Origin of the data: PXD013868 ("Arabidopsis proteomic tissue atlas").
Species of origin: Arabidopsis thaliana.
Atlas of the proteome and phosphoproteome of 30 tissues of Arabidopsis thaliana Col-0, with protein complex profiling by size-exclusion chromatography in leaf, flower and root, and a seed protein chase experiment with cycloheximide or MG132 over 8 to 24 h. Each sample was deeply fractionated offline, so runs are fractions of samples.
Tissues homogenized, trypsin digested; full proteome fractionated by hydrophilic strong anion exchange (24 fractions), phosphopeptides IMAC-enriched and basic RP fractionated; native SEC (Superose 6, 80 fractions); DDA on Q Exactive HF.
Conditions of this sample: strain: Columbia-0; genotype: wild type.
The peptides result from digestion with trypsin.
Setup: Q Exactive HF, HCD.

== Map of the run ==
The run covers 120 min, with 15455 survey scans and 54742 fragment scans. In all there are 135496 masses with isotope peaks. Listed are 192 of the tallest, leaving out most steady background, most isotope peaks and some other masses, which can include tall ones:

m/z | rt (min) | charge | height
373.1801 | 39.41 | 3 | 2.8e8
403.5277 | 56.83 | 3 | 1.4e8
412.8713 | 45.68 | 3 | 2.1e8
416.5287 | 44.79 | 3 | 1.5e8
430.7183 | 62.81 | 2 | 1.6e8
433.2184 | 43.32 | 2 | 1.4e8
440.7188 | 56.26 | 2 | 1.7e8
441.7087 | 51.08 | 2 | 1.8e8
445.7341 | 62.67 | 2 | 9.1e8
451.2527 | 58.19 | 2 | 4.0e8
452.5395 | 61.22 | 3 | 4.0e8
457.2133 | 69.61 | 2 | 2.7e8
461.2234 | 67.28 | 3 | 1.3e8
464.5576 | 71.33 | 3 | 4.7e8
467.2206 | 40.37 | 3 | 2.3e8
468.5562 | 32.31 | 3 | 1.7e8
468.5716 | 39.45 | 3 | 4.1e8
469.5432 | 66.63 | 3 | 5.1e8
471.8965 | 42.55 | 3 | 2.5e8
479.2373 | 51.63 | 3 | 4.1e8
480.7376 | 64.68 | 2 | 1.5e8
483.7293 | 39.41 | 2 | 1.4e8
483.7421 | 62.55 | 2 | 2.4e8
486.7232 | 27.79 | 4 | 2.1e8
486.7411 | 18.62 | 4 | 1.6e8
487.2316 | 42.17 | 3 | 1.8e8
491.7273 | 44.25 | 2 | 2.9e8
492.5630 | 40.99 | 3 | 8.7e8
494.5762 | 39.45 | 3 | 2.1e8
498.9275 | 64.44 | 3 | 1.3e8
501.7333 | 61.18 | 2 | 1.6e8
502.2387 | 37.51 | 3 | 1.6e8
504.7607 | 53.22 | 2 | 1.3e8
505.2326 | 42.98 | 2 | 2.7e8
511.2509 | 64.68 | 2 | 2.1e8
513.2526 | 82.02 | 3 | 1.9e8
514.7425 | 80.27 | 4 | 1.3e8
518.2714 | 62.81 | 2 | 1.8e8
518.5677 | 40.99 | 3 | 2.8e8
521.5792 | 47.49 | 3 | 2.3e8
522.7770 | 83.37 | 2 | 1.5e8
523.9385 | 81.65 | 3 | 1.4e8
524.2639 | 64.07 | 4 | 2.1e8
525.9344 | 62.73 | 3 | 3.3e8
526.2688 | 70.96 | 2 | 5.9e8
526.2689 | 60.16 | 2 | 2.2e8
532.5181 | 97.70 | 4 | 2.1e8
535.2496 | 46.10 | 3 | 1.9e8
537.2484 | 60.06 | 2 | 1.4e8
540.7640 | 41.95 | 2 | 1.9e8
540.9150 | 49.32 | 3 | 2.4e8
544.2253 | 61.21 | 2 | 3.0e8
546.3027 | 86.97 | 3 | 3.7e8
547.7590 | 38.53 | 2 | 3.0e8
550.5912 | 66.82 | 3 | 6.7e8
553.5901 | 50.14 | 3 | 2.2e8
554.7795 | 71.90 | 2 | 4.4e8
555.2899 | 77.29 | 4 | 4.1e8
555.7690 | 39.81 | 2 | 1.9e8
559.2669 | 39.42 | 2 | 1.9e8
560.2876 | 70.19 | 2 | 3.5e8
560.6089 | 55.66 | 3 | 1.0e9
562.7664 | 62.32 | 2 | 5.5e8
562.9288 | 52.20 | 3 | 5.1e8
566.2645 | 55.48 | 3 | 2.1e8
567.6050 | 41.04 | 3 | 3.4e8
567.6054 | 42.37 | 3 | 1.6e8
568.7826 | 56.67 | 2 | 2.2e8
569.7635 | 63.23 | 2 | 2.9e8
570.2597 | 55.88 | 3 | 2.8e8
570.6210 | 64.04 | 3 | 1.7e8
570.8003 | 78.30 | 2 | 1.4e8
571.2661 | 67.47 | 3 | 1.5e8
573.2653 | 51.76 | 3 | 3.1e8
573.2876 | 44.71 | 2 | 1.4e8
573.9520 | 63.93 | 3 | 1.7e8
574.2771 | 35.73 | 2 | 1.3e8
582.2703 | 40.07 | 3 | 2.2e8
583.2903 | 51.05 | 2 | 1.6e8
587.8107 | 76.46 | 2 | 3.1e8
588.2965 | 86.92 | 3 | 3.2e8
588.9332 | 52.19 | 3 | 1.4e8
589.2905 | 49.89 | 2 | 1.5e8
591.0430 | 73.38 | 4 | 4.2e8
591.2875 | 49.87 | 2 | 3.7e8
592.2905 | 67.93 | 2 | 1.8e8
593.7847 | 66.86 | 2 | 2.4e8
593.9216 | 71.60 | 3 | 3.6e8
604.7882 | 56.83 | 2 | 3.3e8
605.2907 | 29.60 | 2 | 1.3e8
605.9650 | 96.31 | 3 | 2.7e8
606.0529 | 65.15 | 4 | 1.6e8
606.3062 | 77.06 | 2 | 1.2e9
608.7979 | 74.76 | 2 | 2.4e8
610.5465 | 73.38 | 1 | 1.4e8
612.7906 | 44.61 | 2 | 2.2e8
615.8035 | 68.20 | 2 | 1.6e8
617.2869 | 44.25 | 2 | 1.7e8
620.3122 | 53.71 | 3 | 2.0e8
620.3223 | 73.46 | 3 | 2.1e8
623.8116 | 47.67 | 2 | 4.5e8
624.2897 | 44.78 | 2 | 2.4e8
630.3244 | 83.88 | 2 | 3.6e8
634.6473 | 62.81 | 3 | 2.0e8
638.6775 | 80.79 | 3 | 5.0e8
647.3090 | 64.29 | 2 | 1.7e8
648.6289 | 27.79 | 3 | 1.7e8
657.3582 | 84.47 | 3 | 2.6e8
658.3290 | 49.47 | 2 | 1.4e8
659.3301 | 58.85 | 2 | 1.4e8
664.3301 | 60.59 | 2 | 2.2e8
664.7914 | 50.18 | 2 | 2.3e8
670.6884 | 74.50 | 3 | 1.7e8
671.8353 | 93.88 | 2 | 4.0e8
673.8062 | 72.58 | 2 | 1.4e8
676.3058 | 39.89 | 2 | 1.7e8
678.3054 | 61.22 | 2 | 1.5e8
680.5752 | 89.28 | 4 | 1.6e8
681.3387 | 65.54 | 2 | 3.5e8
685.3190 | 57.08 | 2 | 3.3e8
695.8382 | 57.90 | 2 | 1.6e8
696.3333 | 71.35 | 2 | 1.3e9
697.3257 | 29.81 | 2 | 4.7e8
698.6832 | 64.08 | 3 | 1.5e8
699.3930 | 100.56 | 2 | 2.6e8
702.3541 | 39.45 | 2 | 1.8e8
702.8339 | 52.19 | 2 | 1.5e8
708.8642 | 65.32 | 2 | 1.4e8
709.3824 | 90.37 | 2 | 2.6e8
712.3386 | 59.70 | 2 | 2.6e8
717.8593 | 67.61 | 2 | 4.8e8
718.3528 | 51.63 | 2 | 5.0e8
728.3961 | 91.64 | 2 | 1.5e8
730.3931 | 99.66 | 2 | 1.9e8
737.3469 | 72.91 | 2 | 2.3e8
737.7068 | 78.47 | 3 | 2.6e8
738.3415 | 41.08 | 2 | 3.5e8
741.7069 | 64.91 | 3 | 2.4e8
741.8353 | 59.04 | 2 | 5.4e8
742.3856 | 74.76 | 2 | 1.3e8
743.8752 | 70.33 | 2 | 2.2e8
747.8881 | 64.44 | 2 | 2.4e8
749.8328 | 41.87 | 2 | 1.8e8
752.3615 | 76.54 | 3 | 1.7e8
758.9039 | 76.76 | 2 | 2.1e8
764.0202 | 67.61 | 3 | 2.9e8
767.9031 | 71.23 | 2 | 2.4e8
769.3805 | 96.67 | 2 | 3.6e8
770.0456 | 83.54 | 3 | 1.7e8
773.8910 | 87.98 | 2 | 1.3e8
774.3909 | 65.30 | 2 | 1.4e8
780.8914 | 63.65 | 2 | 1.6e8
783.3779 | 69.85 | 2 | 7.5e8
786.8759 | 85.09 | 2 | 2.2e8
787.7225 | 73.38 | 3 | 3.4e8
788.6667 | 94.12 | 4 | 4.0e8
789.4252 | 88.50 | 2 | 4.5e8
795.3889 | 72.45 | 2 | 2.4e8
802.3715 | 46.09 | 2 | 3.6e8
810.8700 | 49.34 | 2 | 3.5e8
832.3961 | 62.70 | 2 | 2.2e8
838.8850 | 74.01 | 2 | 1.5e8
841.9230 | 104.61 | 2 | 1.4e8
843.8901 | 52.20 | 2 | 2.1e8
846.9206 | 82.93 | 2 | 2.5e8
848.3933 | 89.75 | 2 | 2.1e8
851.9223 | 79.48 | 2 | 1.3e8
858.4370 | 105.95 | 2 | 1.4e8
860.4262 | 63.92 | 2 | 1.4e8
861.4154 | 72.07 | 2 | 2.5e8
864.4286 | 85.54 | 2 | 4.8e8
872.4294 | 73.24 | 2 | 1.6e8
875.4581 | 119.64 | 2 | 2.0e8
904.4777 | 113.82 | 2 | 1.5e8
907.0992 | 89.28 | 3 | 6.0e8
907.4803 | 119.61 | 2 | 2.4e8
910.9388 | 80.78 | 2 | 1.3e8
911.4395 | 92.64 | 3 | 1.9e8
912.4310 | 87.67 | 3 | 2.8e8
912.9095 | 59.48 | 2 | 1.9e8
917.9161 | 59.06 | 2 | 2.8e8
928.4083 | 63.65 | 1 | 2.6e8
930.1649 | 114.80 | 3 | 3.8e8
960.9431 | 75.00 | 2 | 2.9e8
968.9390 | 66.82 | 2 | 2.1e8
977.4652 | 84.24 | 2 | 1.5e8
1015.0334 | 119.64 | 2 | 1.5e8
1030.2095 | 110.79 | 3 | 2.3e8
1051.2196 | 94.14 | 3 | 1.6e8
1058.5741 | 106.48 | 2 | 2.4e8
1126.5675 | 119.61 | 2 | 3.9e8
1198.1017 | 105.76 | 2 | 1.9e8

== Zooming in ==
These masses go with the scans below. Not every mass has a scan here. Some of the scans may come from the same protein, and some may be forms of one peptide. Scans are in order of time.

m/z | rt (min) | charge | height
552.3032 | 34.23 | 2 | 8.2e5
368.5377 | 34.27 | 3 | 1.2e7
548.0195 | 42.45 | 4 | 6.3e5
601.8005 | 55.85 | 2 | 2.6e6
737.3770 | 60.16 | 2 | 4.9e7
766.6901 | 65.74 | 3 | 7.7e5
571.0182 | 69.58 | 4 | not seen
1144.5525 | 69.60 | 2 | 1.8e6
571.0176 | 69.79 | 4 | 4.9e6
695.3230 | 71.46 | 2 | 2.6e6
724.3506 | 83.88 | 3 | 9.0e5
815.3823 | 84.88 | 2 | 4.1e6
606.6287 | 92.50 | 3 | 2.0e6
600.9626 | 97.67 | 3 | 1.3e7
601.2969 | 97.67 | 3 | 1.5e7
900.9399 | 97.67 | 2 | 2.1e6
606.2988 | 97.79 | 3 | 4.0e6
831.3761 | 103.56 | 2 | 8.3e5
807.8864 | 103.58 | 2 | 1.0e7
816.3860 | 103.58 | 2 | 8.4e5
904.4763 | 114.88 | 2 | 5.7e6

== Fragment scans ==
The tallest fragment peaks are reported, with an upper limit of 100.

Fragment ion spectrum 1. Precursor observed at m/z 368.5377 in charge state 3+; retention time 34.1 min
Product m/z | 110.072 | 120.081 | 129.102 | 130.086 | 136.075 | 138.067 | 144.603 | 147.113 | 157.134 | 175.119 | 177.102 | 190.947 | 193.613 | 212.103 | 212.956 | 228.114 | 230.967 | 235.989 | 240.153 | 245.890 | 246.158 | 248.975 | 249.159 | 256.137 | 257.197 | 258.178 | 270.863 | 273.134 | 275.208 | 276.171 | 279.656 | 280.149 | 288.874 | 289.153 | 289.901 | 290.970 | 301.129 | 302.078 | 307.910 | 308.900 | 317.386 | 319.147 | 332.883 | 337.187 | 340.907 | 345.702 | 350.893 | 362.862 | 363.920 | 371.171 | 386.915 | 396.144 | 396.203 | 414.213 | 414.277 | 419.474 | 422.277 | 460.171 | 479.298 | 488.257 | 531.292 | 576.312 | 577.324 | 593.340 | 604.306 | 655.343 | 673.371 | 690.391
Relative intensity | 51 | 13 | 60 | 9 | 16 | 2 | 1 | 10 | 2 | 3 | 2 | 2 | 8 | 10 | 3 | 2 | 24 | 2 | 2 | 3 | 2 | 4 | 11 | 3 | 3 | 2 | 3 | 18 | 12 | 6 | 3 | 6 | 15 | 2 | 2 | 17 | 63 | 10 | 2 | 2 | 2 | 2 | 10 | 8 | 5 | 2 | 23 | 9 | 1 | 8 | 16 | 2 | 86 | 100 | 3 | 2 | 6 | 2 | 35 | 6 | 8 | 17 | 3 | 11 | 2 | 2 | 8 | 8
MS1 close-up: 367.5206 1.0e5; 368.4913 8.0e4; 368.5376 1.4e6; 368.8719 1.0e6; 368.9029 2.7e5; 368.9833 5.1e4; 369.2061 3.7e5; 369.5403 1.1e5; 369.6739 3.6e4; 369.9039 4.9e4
Fragment assignments: 110.07 immonium H; 120.08 immonium F; 129.10 y(1)-H2O; 130.09 y(1)-NH3; 136.08 immonium Y; 147.11 y(1); 212.10 int(PN); 240.15 y(4)++; 256.14 b(4)++; 257.20 y(2)-H2O; 258.18 y(2)-NH3; 273.13 a(2); 275.21 y(2); 276.17 int(FK); 301.13 b(2); 337.19 y(6)-NH3++; 345.70 y(6)++; 362.86 precursor-NH3+++; 396.20 b(3)-H2O; 414.21 b(3); 422.28 y(3); 479.30 y(4); 576.31 y(5)-NH3; 593.34 y(5); 673.37 y(6)-NH3; 690.39 y(6)
Ranked matches:
  HYLPNGFKK (secure)
Source protein: Large ribosomal subunit protein eL32y (RPL32B, Q9FHG2) (or a close relative)

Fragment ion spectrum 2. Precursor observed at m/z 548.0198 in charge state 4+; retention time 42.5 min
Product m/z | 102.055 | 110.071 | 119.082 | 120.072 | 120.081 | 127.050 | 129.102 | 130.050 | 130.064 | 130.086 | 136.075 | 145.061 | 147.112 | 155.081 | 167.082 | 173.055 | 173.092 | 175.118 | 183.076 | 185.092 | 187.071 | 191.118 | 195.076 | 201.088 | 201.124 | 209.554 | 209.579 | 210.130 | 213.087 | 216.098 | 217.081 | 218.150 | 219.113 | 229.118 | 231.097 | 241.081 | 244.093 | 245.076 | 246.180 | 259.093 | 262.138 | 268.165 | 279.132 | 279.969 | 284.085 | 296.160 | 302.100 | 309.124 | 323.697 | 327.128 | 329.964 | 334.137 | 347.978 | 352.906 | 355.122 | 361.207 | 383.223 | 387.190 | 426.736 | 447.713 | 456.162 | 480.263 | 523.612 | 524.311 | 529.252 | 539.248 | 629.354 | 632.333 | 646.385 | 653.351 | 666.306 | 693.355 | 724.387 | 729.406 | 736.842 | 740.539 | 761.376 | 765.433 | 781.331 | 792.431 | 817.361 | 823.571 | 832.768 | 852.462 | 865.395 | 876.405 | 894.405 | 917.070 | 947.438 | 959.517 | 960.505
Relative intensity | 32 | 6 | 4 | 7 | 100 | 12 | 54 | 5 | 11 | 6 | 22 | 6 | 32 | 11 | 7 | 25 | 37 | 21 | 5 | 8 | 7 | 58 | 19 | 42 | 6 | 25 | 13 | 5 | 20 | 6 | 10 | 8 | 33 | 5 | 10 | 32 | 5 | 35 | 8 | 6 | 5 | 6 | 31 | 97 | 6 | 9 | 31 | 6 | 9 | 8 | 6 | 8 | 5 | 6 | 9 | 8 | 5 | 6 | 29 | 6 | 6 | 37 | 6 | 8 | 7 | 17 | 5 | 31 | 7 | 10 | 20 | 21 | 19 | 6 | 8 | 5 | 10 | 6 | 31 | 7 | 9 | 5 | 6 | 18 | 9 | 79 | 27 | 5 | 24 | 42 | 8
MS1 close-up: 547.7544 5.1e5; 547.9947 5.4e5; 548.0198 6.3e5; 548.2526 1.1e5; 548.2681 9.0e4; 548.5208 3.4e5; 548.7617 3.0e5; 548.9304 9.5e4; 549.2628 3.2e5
Fragment assignments: 102.06 a(1); 175.12 y(1); 231.10 a(2); 241.08 b(2)-H2O; 259.09 b(2); 323.70 y(5)++; 480.26 y(8)++; 629.35 y(5)-NH3; 646.39 y(5); 729.41 y(13)++; 959.52 y(8)
Ranked matches:
  EEETNEAAEKVPSETELKR (favoured)
Source protein: tRNA (Ile)-lysidine synthase (At3g47850, F4JCQ8), if the peptide is right

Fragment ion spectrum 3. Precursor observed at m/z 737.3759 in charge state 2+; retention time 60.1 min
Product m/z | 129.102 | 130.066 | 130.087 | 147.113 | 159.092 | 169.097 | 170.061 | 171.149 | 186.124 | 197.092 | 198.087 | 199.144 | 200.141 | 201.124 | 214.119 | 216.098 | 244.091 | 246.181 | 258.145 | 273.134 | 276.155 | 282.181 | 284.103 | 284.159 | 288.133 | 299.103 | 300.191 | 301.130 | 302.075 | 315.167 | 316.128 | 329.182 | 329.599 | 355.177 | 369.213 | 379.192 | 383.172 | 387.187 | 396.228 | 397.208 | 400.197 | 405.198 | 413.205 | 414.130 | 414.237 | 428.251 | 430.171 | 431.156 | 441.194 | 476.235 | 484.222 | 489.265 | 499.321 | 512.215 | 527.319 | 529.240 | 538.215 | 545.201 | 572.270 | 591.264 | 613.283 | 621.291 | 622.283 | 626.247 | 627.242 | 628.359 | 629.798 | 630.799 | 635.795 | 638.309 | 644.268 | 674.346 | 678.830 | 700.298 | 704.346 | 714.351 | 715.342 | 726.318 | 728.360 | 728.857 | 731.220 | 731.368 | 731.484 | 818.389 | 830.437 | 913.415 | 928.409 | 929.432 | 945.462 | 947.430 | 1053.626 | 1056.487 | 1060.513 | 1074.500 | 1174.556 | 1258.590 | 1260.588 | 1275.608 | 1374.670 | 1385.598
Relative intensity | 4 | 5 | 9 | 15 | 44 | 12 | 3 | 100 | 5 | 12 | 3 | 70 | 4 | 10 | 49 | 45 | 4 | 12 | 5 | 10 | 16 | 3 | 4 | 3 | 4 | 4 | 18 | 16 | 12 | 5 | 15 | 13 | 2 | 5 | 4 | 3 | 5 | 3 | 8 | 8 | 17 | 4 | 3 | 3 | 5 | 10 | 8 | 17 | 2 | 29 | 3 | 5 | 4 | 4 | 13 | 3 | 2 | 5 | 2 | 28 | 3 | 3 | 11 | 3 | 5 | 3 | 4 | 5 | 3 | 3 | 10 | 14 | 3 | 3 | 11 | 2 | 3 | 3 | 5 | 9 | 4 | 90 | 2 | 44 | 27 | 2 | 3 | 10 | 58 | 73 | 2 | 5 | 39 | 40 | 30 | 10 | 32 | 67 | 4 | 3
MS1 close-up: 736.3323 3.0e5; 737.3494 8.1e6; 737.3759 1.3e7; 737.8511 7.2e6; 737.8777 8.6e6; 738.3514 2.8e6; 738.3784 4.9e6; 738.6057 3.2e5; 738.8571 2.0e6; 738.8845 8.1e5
Fragment assignments: 129.10 y(1)-H2O; 130.09 y(1)-NH3; 147.11 y(1); 171.15 a(2); 198.09 int(TN-H2O); 199.14 b(2); 201.12 int(VT); 216.10 int(TN); 244.09 int(EN); 258.15 y(2)-H2O; 276.16 y(2); 282.18 b(3)-H2O; 300.19 b(3); 315.17 int(VTN); 329.18 int(TNL); 387.19 y(3)-H2O; 396.23 b(4)-H2O; 397.21 b(4)-NH3; 405.20 y(3); 414.24 b(4); 428.25 int(VTNL); 476.24 y(4); 499.32 a(5); 527.32 b(5); 591.26 y(5); 629.80 y(11)-NH3++; 638.31 y(11)++; 678.83 y(12)-H2O++; 704.35 y(6); 728.86 precursor-NH3++; 818.39 y(7); 947.43 y(8); 1060.51 y(9); 1174.56 y(10); 1258.59 y(11)-NH3; 1275.61 y(11); 1374.67 y(12)
Ranked matches:
  VVTNLENLDAEEK (secure)
Source protein: Septin and tuftelin-interacting protein 1 homolog 1 (STIPL1, Q9SHG6)

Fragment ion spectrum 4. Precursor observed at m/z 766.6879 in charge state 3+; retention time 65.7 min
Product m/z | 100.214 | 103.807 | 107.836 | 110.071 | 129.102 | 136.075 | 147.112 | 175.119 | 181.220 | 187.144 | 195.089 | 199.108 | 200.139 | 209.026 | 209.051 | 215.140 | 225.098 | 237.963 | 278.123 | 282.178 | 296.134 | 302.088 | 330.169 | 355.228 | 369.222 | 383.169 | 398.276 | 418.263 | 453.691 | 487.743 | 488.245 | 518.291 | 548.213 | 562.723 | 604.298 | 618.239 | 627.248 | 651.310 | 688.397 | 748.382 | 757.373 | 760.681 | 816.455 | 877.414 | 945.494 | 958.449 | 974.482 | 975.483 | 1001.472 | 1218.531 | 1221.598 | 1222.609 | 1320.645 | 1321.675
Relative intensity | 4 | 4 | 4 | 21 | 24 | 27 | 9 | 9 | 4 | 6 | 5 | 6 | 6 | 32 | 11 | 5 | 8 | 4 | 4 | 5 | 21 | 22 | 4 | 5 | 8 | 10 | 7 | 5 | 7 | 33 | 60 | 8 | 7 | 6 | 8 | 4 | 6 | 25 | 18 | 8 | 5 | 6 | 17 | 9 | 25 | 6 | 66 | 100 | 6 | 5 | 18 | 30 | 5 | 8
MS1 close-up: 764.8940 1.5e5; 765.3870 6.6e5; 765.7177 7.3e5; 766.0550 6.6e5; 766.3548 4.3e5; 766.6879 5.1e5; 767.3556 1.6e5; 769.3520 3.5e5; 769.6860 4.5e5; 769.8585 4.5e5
Fragment assignments: 110.07 immonium H; 175.12 y(1); 278.12 b(3)-H2O; 296.13 b(3); 383.17 b(4); 453.69 b(9)++; 518.29 y(4); 562.72 b(11)++; 618.24 b(12)-H2O++; 627.25 b(12)++; 688.40 y(6); 760.68 precursor-NH3+++; 816.46 y(7); 945.49 y(8); 1001.47 y(18)++; 1320.65 y(11)
Ranked matches:
  SAHSPSSHDAM[+15.9949]EVEQGLTELR as its M+1 isotope (secure)
Source protein: Uncharacterized protein T31B5_80 (T31B5_80, Q9LYV0)

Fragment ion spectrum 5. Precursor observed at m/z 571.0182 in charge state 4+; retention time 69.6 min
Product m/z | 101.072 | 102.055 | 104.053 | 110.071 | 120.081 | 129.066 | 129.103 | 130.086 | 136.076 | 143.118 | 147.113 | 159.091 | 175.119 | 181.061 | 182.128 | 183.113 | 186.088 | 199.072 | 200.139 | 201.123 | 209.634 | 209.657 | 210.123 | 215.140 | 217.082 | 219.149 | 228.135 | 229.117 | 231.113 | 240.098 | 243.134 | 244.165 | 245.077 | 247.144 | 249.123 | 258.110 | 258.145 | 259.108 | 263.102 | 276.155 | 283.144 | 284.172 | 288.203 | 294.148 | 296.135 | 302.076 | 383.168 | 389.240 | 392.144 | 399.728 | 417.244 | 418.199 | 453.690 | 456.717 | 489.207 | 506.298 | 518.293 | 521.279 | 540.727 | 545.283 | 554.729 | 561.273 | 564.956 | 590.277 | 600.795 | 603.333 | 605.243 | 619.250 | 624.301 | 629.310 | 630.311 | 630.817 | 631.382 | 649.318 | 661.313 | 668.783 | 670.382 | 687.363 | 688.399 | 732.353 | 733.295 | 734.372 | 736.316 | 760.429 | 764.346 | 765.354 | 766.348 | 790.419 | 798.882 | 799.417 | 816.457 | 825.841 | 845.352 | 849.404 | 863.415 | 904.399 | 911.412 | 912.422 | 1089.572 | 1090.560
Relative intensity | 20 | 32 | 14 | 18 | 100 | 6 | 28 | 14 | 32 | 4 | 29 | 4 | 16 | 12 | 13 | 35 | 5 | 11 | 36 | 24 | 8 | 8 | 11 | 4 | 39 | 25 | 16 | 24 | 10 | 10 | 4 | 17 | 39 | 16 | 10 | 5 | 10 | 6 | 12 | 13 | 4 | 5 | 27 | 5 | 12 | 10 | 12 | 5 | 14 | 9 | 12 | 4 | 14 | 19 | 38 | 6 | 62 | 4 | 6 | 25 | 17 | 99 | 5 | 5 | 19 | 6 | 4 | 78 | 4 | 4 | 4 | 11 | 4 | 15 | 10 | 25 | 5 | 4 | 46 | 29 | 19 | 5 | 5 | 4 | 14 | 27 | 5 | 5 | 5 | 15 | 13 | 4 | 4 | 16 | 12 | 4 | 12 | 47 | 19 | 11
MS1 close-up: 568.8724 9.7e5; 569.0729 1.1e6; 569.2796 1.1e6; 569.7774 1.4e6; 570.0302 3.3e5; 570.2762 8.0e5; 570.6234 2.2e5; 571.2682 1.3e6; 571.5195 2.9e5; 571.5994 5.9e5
Fragment assignments: 101.07 immonium Q; 102.06 immonium E; 104.05 immonium M; 110.07 immonium H; 175.12 y(1); 288.20 y(2); 296.14 b(3); 383.17 b(4); 399.73 y(7)-H2O++; 417.24 y(3); 453.69 b(9)++; 489.21 b(10)++; 518.29 y(4); 554.73 b(11)++; 619.25 b(12)++; 631.38 y(5); 668.78 b(13)++; 670.38 y(6)-H2O; 688.40 y(6); 816.46 y(7); 825.84 b(16)++
Ranked matches:
  SAHSPSSHDAMEVEQGLTELR (secure)
Source protein: Uncharacterized protein T31B5_80 (T31B5_80, Q9LYV0)

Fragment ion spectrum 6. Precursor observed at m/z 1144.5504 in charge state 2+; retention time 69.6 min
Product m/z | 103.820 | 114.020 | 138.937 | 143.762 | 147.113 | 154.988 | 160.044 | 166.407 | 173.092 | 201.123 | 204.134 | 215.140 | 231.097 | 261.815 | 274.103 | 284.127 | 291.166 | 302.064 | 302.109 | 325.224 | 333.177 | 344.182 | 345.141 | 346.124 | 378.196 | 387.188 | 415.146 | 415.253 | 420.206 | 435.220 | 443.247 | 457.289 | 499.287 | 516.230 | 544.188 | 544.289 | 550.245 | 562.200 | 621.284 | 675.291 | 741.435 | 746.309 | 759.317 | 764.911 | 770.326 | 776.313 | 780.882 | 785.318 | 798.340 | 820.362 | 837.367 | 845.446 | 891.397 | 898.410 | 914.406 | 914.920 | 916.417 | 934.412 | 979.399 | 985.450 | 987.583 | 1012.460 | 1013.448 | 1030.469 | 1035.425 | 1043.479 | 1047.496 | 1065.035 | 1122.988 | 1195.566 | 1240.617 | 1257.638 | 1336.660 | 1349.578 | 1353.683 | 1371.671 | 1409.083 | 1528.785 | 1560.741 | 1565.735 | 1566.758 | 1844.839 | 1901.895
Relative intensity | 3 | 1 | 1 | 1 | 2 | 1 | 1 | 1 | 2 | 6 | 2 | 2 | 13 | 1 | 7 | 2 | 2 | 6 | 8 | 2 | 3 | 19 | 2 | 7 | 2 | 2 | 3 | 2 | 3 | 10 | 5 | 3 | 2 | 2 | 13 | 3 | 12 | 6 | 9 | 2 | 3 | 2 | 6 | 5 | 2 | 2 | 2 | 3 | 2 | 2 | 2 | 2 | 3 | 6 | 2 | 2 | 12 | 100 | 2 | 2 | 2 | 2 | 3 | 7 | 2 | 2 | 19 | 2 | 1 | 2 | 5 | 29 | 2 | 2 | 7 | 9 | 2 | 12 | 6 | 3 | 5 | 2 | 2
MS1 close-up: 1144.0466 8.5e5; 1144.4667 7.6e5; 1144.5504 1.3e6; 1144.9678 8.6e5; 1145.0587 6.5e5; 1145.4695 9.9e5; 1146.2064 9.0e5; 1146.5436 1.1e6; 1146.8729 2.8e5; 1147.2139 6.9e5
Fragment assignments: 147.11 y(1); 201.12 int(VT); 204.13 y(2); 231.10 b(2); 291.17 y(3); 344.18 b(3); 345.14 int(TDQ); 378.20 y(4); 415.25 a(4); 435.22 y(5); 443.25 b(4); 550.25 y(6); 621.28 y(7); 837.37 y(9); 898.41 b(8)-H2O; 914.41 y(18)-NH3++; 916.42 b(8); 934.41 y(10); 1012.46 b(9)-H2O; 1013.45 b(9)-NH3; 1030.47 b(9); 1047.50 y(11); 1240.62 b(11); 1257.64 y(13); 1336.66 b(12)-NH3; 1353.68 b(12); 1371.67 y(14); 1844.84 y(18)
Ranked matches:
  TELVTDQENPILPSEAN[+0.9840]GSSGK as its M+1 isotope (probable)
Source protein: tRNA (Ile)-lysidine synthase (At3g47850, F4JCQ8)

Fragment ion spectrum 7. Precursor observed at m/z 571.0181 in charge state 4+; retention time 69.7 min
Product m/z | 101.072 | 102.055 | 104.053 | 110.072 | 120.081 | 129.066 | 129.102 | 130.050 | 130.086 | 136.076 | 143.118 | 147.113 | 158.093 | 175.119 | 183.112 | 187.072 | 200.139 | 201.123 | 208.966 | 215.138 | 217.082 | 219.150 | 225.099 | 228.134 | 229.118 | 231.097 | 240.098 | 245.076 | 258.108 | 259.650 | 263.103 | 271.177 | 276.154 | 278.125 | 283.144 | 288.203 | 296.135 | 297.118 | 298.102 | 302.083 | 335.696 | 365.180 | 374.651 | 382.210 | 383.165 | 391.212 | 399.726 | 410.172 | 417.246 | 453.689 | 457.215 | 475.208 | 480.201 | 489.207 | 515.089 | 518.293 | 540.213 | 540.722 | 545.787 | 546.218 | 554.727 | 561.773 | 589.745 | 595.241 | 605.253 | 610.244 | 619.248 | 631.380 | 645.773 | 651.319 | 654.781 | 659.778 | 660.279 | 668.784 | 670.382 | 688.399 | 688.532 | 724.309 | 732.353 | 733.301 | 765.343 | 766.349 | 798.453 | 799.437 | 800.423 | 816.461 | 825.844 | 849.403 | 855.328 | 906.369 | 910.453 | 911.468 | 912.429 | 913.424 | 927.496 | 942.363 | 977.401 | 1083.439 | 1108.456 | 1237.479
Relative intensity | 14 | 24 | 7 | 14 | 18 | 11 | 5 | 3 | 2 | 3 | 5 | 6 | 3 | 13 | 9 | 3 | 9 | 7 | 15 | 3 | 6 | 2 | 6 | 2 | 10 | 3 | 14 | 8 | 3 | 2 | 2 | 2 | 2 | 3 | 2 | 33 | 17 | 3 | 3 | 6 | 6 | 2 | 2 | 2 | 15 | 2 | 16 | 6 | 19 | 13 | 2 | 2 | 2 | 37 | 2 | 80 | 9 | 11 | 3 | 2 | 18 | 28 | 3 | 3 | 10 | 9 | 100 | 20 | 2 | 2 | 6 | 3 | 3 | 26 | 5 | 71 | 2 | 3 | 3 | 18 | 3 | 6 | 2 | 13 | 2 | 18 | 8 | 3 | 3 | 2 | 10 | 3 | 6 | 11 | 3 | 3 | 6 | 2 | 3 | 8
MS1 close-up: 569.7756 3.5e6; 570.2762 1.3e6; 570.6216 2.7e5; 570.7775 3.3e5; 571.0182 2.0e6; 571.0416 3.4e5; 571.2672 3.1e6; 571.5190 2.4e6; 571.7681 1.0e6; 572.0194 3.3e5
Same precursor as scan 5 and at about the same time. The peaks in common include scan 5's b(16)++, y(1), y(2), y(3), y(4), y(5), y(6) and y(7).
Fragment assignments: 101.07 immonium Q; 102.06 immonium E; 104.05 immonium M; 110.07 immonium H; 158.09 y(1)-NH3; 175.12 y(1); 187.07 int(DA); 201.12 int(EV-CO); 215.14 int(LT); 225.10 int(HS); 229.12 int(EV); 231.10 int(TE); 240.10 int(EQ-H2O); 258.11 int(EQ); 259.65 y(4)++; 271.18 y(2)-NH3; 278.13 b(3)-H2O; 288.20 y(2); 296.14 b(3); 335.70 y(6)-H2O++; 383.17 b(4); 399.73 y(7)-H2O++; 417.25 y(3); 453.69 b(9)++; 480.20 b(10)-H2O++; 489.21 b(10)++; 518.29 y(4); 554.73 b(11)++; 610.24 b(12)-H2O++; 619.25 b(12)++; 631.38 y(5); 659.78 b(13)-H2O++; 660.28 b(13)-H2O++ isotope; 668.78 b(13)++; 670.38 y(6)-H2O; 688.40 y(6); 733.30 b(14)++; 798.45 y(7)-H2O; 799.44 y(7)-NH3; 816.46 y(7); 825.84 b(16)++; 906.37 b(9); 927.50 y(8)-H2O; 977.40 b(10); 1108.46 b(11); 1237.48 b(12)
Ranked matches:
  SAHSPSSHDAMEVEQGLTELR (secure)
Source protein: Uncharacterized protein T31B5_80 (T31B5_80, Q9LYV0)

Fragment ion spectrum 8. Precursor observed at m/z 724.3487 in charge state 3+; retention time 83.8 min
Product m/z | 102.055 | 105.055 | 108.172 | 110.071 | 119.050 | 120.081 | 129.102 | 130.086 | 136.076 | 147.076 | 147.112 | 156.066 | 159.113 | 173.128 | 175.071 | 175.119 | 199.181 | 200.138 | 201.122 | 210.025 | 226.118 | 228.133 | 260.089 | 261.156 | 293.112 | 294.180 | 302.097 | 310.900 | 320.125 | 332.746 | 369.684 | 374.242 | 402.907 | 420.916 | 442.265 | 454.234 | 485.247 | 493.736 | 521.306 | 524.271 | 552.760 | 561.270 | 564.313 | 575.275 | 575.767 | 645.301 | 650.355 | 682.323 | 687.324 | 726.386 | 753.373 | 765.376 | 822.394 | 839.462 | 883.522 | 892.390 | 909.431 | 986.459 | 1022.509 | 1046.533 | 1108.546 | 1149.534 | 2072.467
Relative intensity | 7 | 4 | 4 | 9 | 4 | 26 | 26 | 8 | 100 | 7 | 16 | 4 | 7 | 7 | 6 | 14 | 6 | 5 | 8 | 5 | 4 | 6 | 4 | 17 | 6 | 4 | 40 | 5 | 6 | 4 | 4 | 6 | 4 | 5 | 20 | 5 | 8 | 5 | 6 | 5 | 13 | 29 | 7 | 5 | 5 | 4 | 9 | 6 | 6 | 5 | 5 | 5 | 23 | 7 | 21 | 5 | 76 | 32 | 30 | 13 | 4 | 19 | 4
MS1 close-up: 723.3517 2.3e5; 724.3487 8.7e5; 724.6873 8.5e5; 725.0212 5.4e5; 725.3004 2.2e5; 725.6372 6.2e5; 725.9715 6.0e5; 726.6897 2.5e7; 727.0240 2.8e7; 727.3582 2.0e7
Fragment assignments: 102.06 immonium E; 110.07 immonium H; 120.08 immonium F; 129.10 y(1)-H2O; 130.09 y(1)-NH3; 136.08 immonium Y; 147.08 a(2); 147.11 y(1); 173.13 int(LS-CO); 175.07 b(2); 200.14 int(IN-CO); 201.12 int(LS); 228.13 int(IN); 260.09 int(SGD); 261.16 y(2); 302.10 int(GDE); 320.13 b(3)-H2O; 374.24 y(3); 493.74 b(9)++; 521.31 y(4); 575.28 b(10)++; 645.30 b(6); 650.36 y(5); 765.38 y(6); 822.39 y(7); 892.39 y(8)-NH3; 909.43 y(8); 986.46 b(9); 1022.51 y(9); 1149.53 b(10)
Ranked matches:
  SSYVAHINNYLSGDEFLNK (secure)
Source protein: Fimbrin-2 (FIM2, O50064)

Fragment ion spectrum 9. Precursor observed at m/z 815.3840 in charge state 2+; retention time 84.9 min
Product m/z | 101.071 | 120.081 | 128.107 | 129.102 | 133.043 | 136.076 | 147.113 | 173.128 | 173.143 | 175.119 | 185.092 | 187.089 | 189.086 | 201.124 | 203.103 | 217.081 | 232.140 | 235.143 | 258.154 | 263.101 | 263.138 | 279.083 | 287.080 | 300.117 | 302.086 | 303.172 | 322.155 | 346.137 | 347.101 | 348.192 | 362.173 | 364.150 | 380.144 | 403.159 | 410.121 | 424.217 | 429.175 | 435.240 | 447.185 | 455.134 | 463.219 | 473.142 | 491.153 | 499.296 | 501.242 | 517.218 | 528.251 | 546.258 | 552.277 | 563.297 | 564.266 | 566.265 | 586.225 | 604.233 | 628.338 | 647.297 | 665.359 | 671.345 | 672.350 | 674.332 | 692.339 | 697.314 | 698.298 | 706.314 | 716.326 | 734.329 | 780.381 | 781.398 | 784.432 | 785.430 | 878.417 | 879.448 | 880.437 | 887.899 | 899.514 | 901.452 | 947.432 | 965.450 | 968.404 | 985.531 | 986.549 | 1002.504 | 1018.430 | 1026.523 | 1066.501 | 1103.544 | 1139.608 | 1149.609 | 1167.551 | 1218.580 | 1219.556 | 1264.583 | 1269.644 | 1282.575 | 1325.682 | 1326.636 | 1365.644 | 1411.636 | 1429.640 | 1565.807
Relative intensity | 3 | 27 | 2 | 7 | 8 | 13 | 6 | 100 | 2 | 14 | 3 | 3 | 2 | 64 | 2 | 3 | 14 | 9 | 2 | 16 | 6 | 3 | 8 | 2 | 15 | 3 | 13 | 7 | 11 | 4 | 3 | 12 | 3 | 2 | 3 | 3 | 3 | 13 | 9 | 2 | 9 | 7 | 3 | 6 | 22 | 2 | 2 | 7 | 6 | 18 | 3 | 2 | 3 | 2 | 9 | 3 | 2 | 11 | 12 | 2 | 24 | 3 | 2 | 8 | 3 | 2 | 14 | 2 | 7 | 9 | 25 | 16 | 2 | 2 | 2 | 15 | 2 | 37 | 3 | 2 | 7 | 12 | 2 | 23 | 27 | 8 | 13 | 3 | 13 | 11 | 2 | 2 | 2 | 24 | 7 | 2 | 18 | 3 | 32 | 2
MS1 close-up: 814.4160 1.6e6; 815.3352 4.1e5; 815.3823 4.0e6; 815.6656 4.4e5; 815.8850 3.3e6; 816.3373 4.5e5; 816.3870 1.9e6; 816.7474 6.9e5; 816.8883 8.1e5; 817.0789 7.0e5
Fragment assignments: 101.07 immonium Q; 120.08 immonium F; 173.13 a(2); 175.12 y(1); 185.09 int(TT-H2O); 189.09 int(TS); 201.12 b(2); 203.10 int(TT); 217.08 int(DT); 258.15 y(2)-CH4SO; 263.10 int(FD); 322.16 y(2); 346.14 int(FDT-H2O); 348.19 b(3); 362.17 int(VFD); 364.15 int(FDT); 403.16 int(SWE); 435.24 y(3); 463.22 b(4); 499.30 y(4)-CH4SO; 546.26 b(5)-H2O; 563.30 y(4); 564.27 b(5); 628.34 y(5)-CH4SO; 647.30 b(6)-H2O; 674.33 y(5)-H2O; 692.34 y(5); 706.31 y(11)-H2O++; 734.33 b(7)-H2O; 878.42 y(6); 901.45 y(7)-CH4SO; 947.43 y(7)-H2O; 965.45 y(7); 1002.50 y(8)-CH4SO; 1066.50 y(8); 1103.54 y(9)-CH4SO; 1167.55 y(9); 1218.58 y(10)-CH4SO; 1282.58 y(10); 1365.64 y(11)-CH4SO; 1411.64 y(11)-H2O; 1429.64 y(11)
Ranked matches:
  TVFDTTSWEQLM[+15.9949]R (secure)
Source protein: Septin and tuftelin-interacting protein 1 homolog 1 (STIPL1, Q9SHG6)

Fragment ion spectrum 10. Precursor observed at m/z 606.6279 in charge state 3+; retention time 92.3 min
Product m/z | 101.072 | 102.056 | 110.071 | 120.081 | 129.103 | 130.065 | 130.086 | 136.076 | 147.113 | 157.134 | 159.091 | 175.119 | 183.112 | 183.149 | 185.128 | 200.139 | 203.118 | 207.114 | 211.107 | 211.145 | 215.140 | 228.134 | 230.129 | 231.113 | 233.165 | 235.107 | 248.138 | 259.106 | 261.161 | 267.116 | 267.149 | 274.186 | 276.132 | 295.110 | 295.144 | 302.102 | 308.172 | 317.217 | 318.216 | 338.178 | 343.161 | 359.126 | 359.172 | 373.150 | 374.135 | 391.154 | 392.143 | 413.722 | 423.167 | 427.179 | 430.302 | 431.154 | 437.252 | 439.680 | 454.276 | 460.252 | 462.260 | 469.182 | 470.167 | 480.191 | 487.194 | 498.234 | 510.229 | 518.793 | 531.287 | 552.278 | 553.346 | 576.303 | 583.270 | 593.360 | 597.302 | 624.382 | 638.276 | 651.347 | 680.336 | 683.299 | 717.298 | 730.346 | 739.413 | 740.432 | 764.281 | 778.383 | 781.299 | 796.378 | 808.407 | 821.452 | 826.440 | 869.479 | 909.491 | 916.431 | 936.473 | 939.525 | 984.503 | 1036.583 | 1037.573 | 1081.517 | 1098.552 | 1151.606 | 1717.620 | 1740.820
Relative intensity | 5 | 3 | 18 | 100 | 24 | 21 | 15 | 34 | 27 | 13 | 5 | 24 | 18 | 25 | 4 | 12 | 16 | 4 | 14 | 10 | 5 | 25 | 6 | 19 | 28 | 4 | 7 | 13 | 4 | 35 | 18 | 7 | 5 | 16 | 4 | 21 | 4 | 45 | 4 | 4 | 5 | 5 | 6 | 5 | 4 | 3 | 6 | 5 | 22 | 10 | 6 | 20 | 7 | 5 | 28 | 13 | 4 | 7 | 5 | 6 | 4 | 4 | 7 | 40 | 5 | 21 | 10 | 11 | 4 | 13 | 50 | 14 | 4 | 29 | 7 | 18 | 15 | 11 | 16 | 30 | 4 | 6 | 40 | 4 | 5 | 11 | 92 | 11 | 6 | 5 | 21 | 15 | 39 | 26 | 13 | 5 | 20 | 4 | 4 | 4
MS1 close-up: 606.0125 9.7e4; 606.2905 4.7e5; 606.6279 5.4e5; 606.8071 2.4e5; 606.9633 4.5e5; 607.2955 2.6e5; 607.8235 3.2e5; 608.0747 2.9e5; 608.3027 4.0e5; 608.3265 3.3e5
Fragment assignments: 101.07 immonium Q; 110.07 immonium H; 120.08 immonium F; 129.10 y(1)-H2O; 130.09 y(1)-NH3; 147.11 y(1); 159.09 immonium W; 183.15 int(PL-CO); 211.15 int(PL); 231.11 b(2)-CH4SO; 248.14 int(FQ-CO); 267.12 a(2); 276.13 int(FQ); 295.11 b(2); 308.17 int(AVH); 317.22 y(3); 359.17 b(3)-CH4SO; 413.72 y(8)++; 423.17 b(3); 437.25 y(4)-NH3; 454.28 y(4); 480.19 b(4); 487.19 int(QGWD); 518.79 y(10)++; 553.35 y(5); 576.30 y(11)++; 624.38 y(6); 717.30 b(6)-CH4SO; 739.41 y(7); 764.28 b(6)-NH3; 781.30 b(6); 826.44 y(8); 939.53 y(9); 1036.58 y(10); 1151.61 y(11)
Ranked matches:
  M[+15.9949]FQGWDPLSDAVHGLK as its M+1 isotope (secure)
Source protein: Septin and tuftelin-interacting protein 1 homolog 1 (STIPL1, Q9SHG6)

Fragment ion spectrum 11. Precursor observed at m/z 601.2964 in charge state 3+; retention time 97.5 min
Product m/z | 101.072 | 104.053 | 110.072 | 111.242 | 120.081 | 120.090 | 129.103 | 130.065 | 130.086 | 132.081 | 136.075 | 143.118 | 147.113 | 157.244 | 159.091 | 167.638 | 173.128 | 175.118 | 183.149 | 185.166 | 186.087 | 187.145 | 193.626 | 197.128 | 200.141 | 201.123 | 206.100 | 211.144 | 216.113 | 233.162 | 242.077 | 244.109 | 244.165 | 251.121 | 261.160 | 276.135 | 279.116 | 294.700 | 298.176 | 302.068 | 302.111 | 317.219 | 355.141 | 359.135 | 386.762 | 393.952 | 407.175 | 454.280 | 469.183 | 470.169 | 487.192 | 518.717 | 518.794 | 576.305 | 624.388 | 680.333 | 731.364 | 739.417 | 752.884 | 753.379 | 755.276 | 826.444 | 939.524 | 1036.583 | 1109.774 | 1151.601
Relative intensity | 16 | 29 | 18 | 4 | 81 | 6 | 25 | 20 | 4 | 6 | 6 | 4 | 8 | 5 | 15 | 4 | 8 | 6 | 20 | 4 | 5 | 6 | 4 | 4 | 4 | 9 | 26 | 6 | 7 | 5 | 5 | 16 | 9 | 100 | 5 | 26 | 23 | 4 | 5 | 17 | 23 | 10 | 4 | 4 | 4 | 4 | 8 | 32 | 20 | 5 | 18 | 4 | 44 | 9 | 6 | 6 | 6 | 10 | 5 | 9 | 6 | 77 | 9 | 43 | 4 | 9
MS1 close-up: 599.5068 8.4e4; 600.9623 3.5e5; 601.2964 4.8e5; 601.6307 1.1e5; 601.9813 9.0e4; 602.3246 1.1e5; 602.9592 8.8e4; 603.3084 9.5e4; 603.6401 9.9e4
Fragment assignments: 101.07 immonium Q; 104.05 immonium M; 110.07 immonium H; 120.08 immonium F; 129.10 y(1)-H2O; 130.09 y(1)-NH3; 147.11 y(1); 159.09 immonium W; 173.13 int(LS-CO); 183.15 int(PL-CO); 186.09 int(QG); 201.12 int(LS); 211.14 int(PL); 216.11 int(GW-CO); 244.11 int(GW); 251.12 a(2); 276.14 int(FQ); 279.12 b(2); 298.18 int(PLS); 317.22 y(3); 359.14 int(GWD); 407.18 b(3); 454.28 y(4); 487.19 int(QGWD); 518.79 y(10)++; 576.31 y(11)++; 624.39 y(6); 739.42 y(7); 752.88 y(14)-H2O++; 753.38 y(14)-NH3++; 826.44 y(8); 939.52 y(9); 1036.58 y(10); 1151.60 y(11)
Ranked matches:
  MFQGWDPLSDAVHGLK as its M+1 isotope (secure)
Source protein: Septin and tuftelin-interacting protein 1 homolog 1 (STIPL1, Q9SHG6)

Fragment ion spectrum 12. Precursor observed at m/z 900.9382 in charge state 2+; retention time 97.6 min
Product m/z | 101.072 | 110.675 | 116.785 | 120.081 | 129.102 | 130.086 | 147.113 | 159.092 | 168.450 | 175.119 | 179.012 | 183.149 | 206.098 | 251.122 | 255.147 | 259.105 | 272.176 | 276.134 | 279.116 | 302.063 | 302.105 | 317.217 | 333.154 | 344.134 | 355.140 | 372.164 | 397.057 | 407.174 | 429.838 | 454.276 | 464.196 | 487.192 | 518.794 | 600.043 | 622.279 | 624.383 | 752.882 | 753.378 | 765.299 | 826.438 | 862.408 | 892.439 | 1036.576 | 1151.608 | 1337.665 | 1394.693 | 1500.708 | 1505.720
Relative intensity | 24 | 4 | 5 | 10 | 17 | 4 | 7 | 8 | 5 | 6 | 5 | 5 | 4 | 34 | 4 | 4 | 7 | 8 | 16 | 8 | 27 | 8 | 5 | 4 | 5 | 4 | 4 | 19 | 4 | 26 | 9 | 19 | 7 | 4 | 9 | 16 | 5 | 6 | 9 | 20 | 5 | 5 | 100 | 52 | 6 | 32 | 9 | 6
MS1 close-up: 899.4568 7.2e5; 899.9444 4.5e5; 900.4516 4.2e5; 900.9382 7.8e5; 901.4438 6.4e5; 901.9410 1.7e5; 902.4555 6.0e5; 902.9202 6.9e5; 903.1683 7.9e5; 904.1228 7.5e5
Fragment assignments: 101.07 immonium Q; 120.08 immonium F; 129.10 y(1)-H2O; 130.09 y(1)-NH3; 147.11 y(1); 159.09 immonium W; 251.12 a(2); 276.13 int(FQ); 279.12 b(2); 317.22 y(3); 333.15 int(FQG); 372.16 int(QGW); 407.17 b(3); 454.28 y(4); 464.20 b(4); 487.19 int(QGWD); 518.79 y(10)++; 624.38 y(6); 752.88 y(14)-H2O++; 753.38 y(14)-NH3++; 765.30 b(6); 826.44 y(8); 892.44 precursor-NH3++; 1036.58 y(10); 1151.61 y(11); 1337.67 y(12); 1394.69 y(13); 1505.72 y(14)-NH3
Ranked matches:
  MFQGWDPLSDAVHGLK (secure)
Source protein: Septin and tuftelin-interacting protein 1 homolog 1 (STIPL1, Q9SHG6)

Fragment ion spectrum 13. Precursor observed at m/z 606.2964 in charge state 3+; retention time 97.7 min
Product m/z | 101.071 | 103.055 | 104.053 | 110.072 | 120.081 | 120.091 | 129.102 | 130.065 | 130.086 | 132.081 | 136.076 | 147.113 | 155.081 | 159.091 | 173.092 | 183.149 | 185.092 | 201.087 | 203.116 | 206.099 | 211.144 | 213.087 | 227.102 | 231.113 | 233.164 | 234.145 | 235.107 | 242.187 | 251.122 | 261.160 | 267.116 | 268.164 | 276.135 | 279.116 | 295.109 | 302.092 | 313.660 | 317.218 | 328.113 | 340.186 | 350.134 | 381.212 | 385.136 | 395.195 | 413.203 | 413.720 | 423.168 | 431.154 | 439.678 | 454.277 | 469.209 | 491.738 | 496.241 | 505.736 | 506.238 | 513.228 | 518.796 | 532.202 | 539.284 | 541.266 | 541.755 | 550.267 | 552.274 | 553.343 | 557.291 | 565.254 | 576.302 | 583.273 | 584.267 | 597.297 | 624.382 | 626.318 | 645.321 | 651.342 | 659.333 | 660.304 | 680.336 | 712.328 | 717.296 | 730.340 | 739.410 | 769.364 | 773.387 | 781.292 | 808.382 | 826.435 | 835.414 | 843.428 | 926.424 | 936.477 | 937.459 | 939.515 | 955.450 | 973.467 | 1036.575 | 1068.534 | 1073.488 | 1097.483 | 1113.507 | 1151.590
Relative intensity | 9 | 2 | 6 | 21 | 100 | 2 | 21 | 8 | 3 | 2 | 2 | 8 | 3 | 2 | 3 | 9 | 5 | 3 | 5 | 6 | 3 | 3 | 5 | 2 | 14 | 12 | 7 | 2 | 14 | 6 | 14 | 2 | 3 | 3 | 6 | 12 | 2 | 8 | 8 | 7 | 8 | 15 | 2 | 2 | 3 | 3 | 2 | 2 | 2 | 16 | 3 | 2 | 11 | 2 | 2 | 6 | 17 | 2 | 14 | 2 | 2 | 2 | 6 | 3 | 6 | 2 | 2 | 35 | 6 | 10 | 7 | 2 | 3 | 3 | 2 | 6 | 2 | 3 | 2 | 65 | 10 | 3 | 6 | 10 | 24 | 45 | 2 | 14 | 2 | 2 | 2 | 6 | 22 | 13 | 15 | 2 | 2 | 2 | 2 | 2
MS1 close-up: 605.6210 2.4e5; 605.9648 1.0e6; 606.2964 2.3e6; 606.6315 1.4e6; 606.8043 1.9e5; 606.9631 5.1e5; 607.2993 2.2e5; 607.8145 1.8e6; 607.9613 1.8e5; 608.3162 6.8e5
Against scan 12, this peptide measures about 16.01 Da heavier. Recurring here: that scan's y(1), y(3), y(4), y(6), y(8), y(10), y(10)++ and y(11). Moved by the same mass: that scan's b(6) to 781.29.
Fragment assignments: 101.07 immonium Q; 104.05 immonium M; 110.07 immonium H; 120.08 immonium F; 129.10 y(1)-H2O; 130.09 y(1)-NH3; 147.11 y(1); 159.09 immonium W; 231.11 b(2)-CH4SO; 242.19 y(2)-H2O; 267.12 a(2); 295.11 b(2); 317.22 y(3); 413.20 int(DPLS); 413.72 y(8)++; 423.17 b(3); 454.28 y(4); 518.80 y(10)++; 553.34 y(5); 576.30 y(11)++; 624.38 y(6); 717.30 b(6)-CH4SO; 739.41 y(7); 781.29 b(6); 826.44 y(8); 835.41 y(15)++; 939.52 y(9); 1036.58 y(10); 1151.59 y(11)
Ranked matches:
  M[+15.9949]FQGWDPLSDAVHGLK (secure)
Source protein: Septin and tuftelin-interacting protein 1 homolog 1 (STIPL1, Q9SHG6)
Probable co-eluting peptide: EALKDPGDFLFSDFSK/3 at m/z 605.97, with 201.09 b(2); 234.15 y(2); 381.21 y(3); 496.24 y(4); 557.29 b(5); 583.27 y(5); 730.34 y(6)

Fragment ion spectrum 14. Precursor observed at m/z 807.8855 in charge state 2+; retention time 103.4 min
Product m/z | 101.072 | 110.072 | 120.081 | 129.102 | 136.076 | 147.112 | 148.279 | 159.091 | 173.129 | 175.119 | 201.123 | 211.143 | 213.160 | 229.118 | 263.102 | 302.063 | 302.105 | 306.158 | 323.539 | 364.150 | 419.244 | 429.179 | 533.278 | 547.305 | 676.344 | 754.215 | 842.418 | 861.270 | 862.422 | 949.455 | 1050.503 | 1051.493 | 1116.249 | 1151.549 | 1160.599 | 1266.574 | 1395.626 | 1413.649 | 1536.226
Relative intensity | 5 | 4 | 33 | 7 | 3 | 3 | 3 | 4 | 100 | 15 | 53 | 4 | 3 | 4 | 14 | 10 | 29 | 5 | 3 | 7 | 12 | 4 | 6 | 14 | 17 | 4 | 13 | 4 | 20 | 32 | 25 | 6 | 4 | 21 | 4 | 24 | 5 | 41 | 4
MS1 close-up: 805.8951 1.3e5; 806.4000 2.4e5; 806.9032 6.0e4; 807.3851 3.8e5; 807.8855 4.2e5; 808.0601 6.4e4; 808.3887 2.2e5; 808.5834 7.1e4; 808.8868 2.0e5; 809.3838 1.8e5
Fragment assignments: 101.07 immonium Q; 120.08 immonium F; 159.09 immonium W; 173.13 a(2); 175.12 y(1); 201.12 b(2); 263.10 int(FD); 306.16 y(2); 364.15 int(FDT); 419.24 y(3); 547.31 y(4); 676.34 y(5); 862.42 y(6); 949.46 y(7); 1050.50 y(8); 1151.55 y(9); 1266.57 y(10); 1395.63 y(11)-H2O; 1413.65 y(11)
Ranked matches:
  TVFDTTSWEQLMR as its M+1 isotope (secure)
Source protein: Septin and tuftelin-interacting protein 1 homolog 1 (STIPL1, Q9SHG6)

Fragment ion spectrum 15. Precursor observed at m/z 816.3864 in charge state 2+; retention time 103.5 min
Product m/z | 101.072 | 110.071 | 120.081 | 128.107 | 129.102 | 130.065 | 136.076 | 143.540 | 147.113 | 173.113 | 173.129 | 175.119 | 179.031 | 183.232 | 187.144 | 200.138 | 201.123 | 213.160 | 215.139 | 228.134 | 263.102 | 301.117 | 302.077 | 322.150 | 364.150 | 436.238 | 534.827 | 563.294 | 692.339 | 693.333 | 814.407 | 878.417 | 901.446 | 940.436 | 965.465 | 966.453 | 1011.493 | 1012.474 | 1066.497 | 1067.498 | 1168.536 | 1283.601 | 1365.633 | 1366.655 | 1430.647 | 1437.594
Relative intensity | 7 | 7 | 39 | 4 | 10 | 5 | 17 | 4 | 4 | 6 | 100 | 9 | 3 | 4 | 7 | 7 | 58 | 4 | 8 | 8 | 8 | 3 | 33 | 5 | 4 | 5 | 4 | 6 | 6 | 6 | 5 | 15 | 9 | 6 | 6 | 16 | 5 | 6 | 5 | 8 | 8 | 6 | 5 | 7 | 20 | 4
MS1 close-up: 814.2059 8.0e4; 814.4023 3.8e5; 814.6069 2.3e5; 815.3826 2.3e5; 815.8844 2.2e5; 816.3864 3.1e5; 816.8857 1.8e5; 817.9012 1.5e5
Fragment assignments: 101.07 immonium Q; 120.08 immonium F; 173.13 a(2); 175.12 y(1); 201.12 b(2); 263.10 int(FD); 322.15 y(2); 364.15 int(FDT); 563.29 y(4); 692.34 y(5); 878.42 y(6); 901.45 y(7)-CH4SO; 1066.50 y(8); 1067.50 y(8) isotope; 1365.63 y(11)-CH4SO
Ranked matches:
  TVFDTTSWEQLM[+15.9949]R as its M+2 isotope (secure)
Source protein: Septin and tuftelin-interacting protein 1 homolog 1 (STIPL1, Q9SHG6)

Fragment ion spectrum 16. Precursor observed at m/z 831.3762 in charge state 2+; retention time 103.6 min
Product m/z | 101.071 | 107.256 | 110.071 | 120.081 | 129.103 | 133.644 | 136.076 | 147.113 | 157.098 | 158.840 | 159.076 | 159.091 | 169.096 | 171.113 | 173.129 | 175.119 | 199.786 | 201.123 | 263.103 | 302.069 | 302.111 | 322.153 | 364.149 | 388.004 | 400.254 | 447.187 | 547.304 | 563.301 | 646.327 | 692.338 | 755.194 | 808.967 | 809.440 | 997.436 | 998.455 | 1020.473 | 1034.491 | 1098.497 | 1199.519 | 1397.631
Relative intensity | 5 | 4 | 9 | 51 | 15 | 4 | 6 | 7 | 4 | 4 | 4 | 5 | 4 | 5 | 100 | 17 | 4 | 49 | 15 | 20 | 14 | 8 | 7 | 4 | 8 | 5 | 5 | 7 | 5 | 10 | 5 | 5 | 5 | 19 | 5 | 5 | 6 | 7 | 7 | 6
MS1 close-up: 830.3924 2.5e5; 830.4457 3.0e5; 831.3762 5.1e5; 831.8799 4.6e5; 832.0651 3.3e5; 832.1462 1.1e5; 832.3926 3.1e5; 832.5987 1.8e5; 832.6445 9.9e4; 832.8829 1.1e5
Compared with scan 9, this peptide measures about 31.98 Da heavier. The peaks in common include scan 9's b(2), y(1), y(2), y(4) and y(5). Shifted by that mass: that scan's y(7) to 997.44, y(8) to 1098.50, y(9) to 1199.52.
Fragment assignments: 101.07 immonium Q; 120.08 immonium F; 159.09 immonium W; 173.13 a(2); 175.12 y(1); 201.12 b(2); 263.10 int(FD); 322.15 y(2); 364.15 int(FDT); 447.19 y(6)-NH3++; 563.30 y(4); 692.34 y(5); 997.44 y(7); 1034.49 y(8)-CH4SO; 1098.50 y(8); 1199.52 y(9); 1397.63 y(11)-CH4SO
Ranked matches:
  TVFDTTSW[+31.9898]EQLM[+15.9949]R (probable)
Source protein: Septin and tuftelin-interacting protein 1 homolog 1 (STIPL1, Q9SHG6)

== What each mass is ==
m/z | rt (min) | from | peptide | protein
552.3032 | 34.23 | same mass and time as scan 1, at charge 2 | HYLPNGFKK | RPL32B (or a close relative)
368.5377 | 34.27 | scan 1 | HYLPNGFKK | RPL32B (or a close relative)
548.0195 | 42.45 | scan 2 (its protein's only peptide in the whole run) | EEETNEAAEKVPSETELKR (uncertain) | tRNA (Ile)-lysidine synthase (F4JCQ8), if the peptide is right (rests on one peptide)
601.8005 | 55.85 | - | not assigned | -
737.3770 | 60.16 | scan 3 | VVTNLENLDAEEK | STIPL1
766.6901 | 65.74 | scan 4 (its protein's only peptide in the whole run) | SAHSPSSHDAM[+15.9949]EVEQGLTELR as its M+1 isotope | Uncharacterized protein T31B5_80 (Q9LYV0) (rests on one peptide)
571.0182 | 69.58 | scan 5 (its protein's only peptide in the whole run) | SAHSPSSHDAMEVEQGLTELR | Uncharacterized protein T31B5_80 (Q9LYV0) (rests on one peptide)
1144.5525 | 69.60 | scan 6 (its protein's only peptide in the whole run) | TELVTDQENPILPSEAN[+0.9840]GSSGK as its M+1 isotope | tRNA (Ile)-lysidine synthase (F4JCQ8) (rests on one peptide)
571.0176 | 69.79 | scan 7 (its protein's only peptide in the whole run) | SAHSPSSHDAMEVEQGLTELR | Uncharacterized protein T31B5_80 (Q9LYV0) (rests on one peptide)
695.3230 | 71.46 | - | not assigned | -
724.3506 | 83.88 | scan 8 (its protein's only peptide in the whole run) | SSYVAHINNYLSGDEFLNK | FIM2 (rests on one peptide)
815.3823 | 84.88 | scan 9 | TVFDTTSWEQLM[+15.9949]R | STIPL1
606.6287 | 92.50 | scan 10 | M[+15.9949]FQGWDPLSDAVHGLK as its M+1 isotope | STIPL1
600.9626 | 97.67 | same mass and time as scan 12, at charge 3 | MFQGWDPLSDAVHGLK | STIPL1
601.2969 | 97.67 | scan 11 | MFQGWDPLSDAVHGLK as its M+1 isotope | STIPL1
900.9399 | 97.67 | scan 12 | MFQGWDPLSDAVHGLK | STIPL1
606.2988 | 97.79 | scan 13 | M[+15.9949]FQGWDPLSDAVHGLK | STIPL1
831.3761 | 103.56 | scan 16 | TVFDTTSW[+31.9898]EQLM[+15.9949]R | STIPL1
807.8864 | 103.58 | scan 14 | TVFDTTSWEQLMR as its M+1 isotope | STIPL1
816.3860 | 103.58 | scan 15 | TVFDTTSWEQLM[+15.9949]R as its M+2 isotope | STIPL1
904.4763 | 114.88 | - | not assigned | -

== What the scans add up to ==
- Scans 3, 9, 10, 11, 12, 13, 14, 15 and 16: 3 peptides of Septin and tuftelin-interacting protein 1 homolog 1 (STIPL1, Q9SHG6). These scans cover residues 323-335, 458-473 and 618-630 of its 849 residues.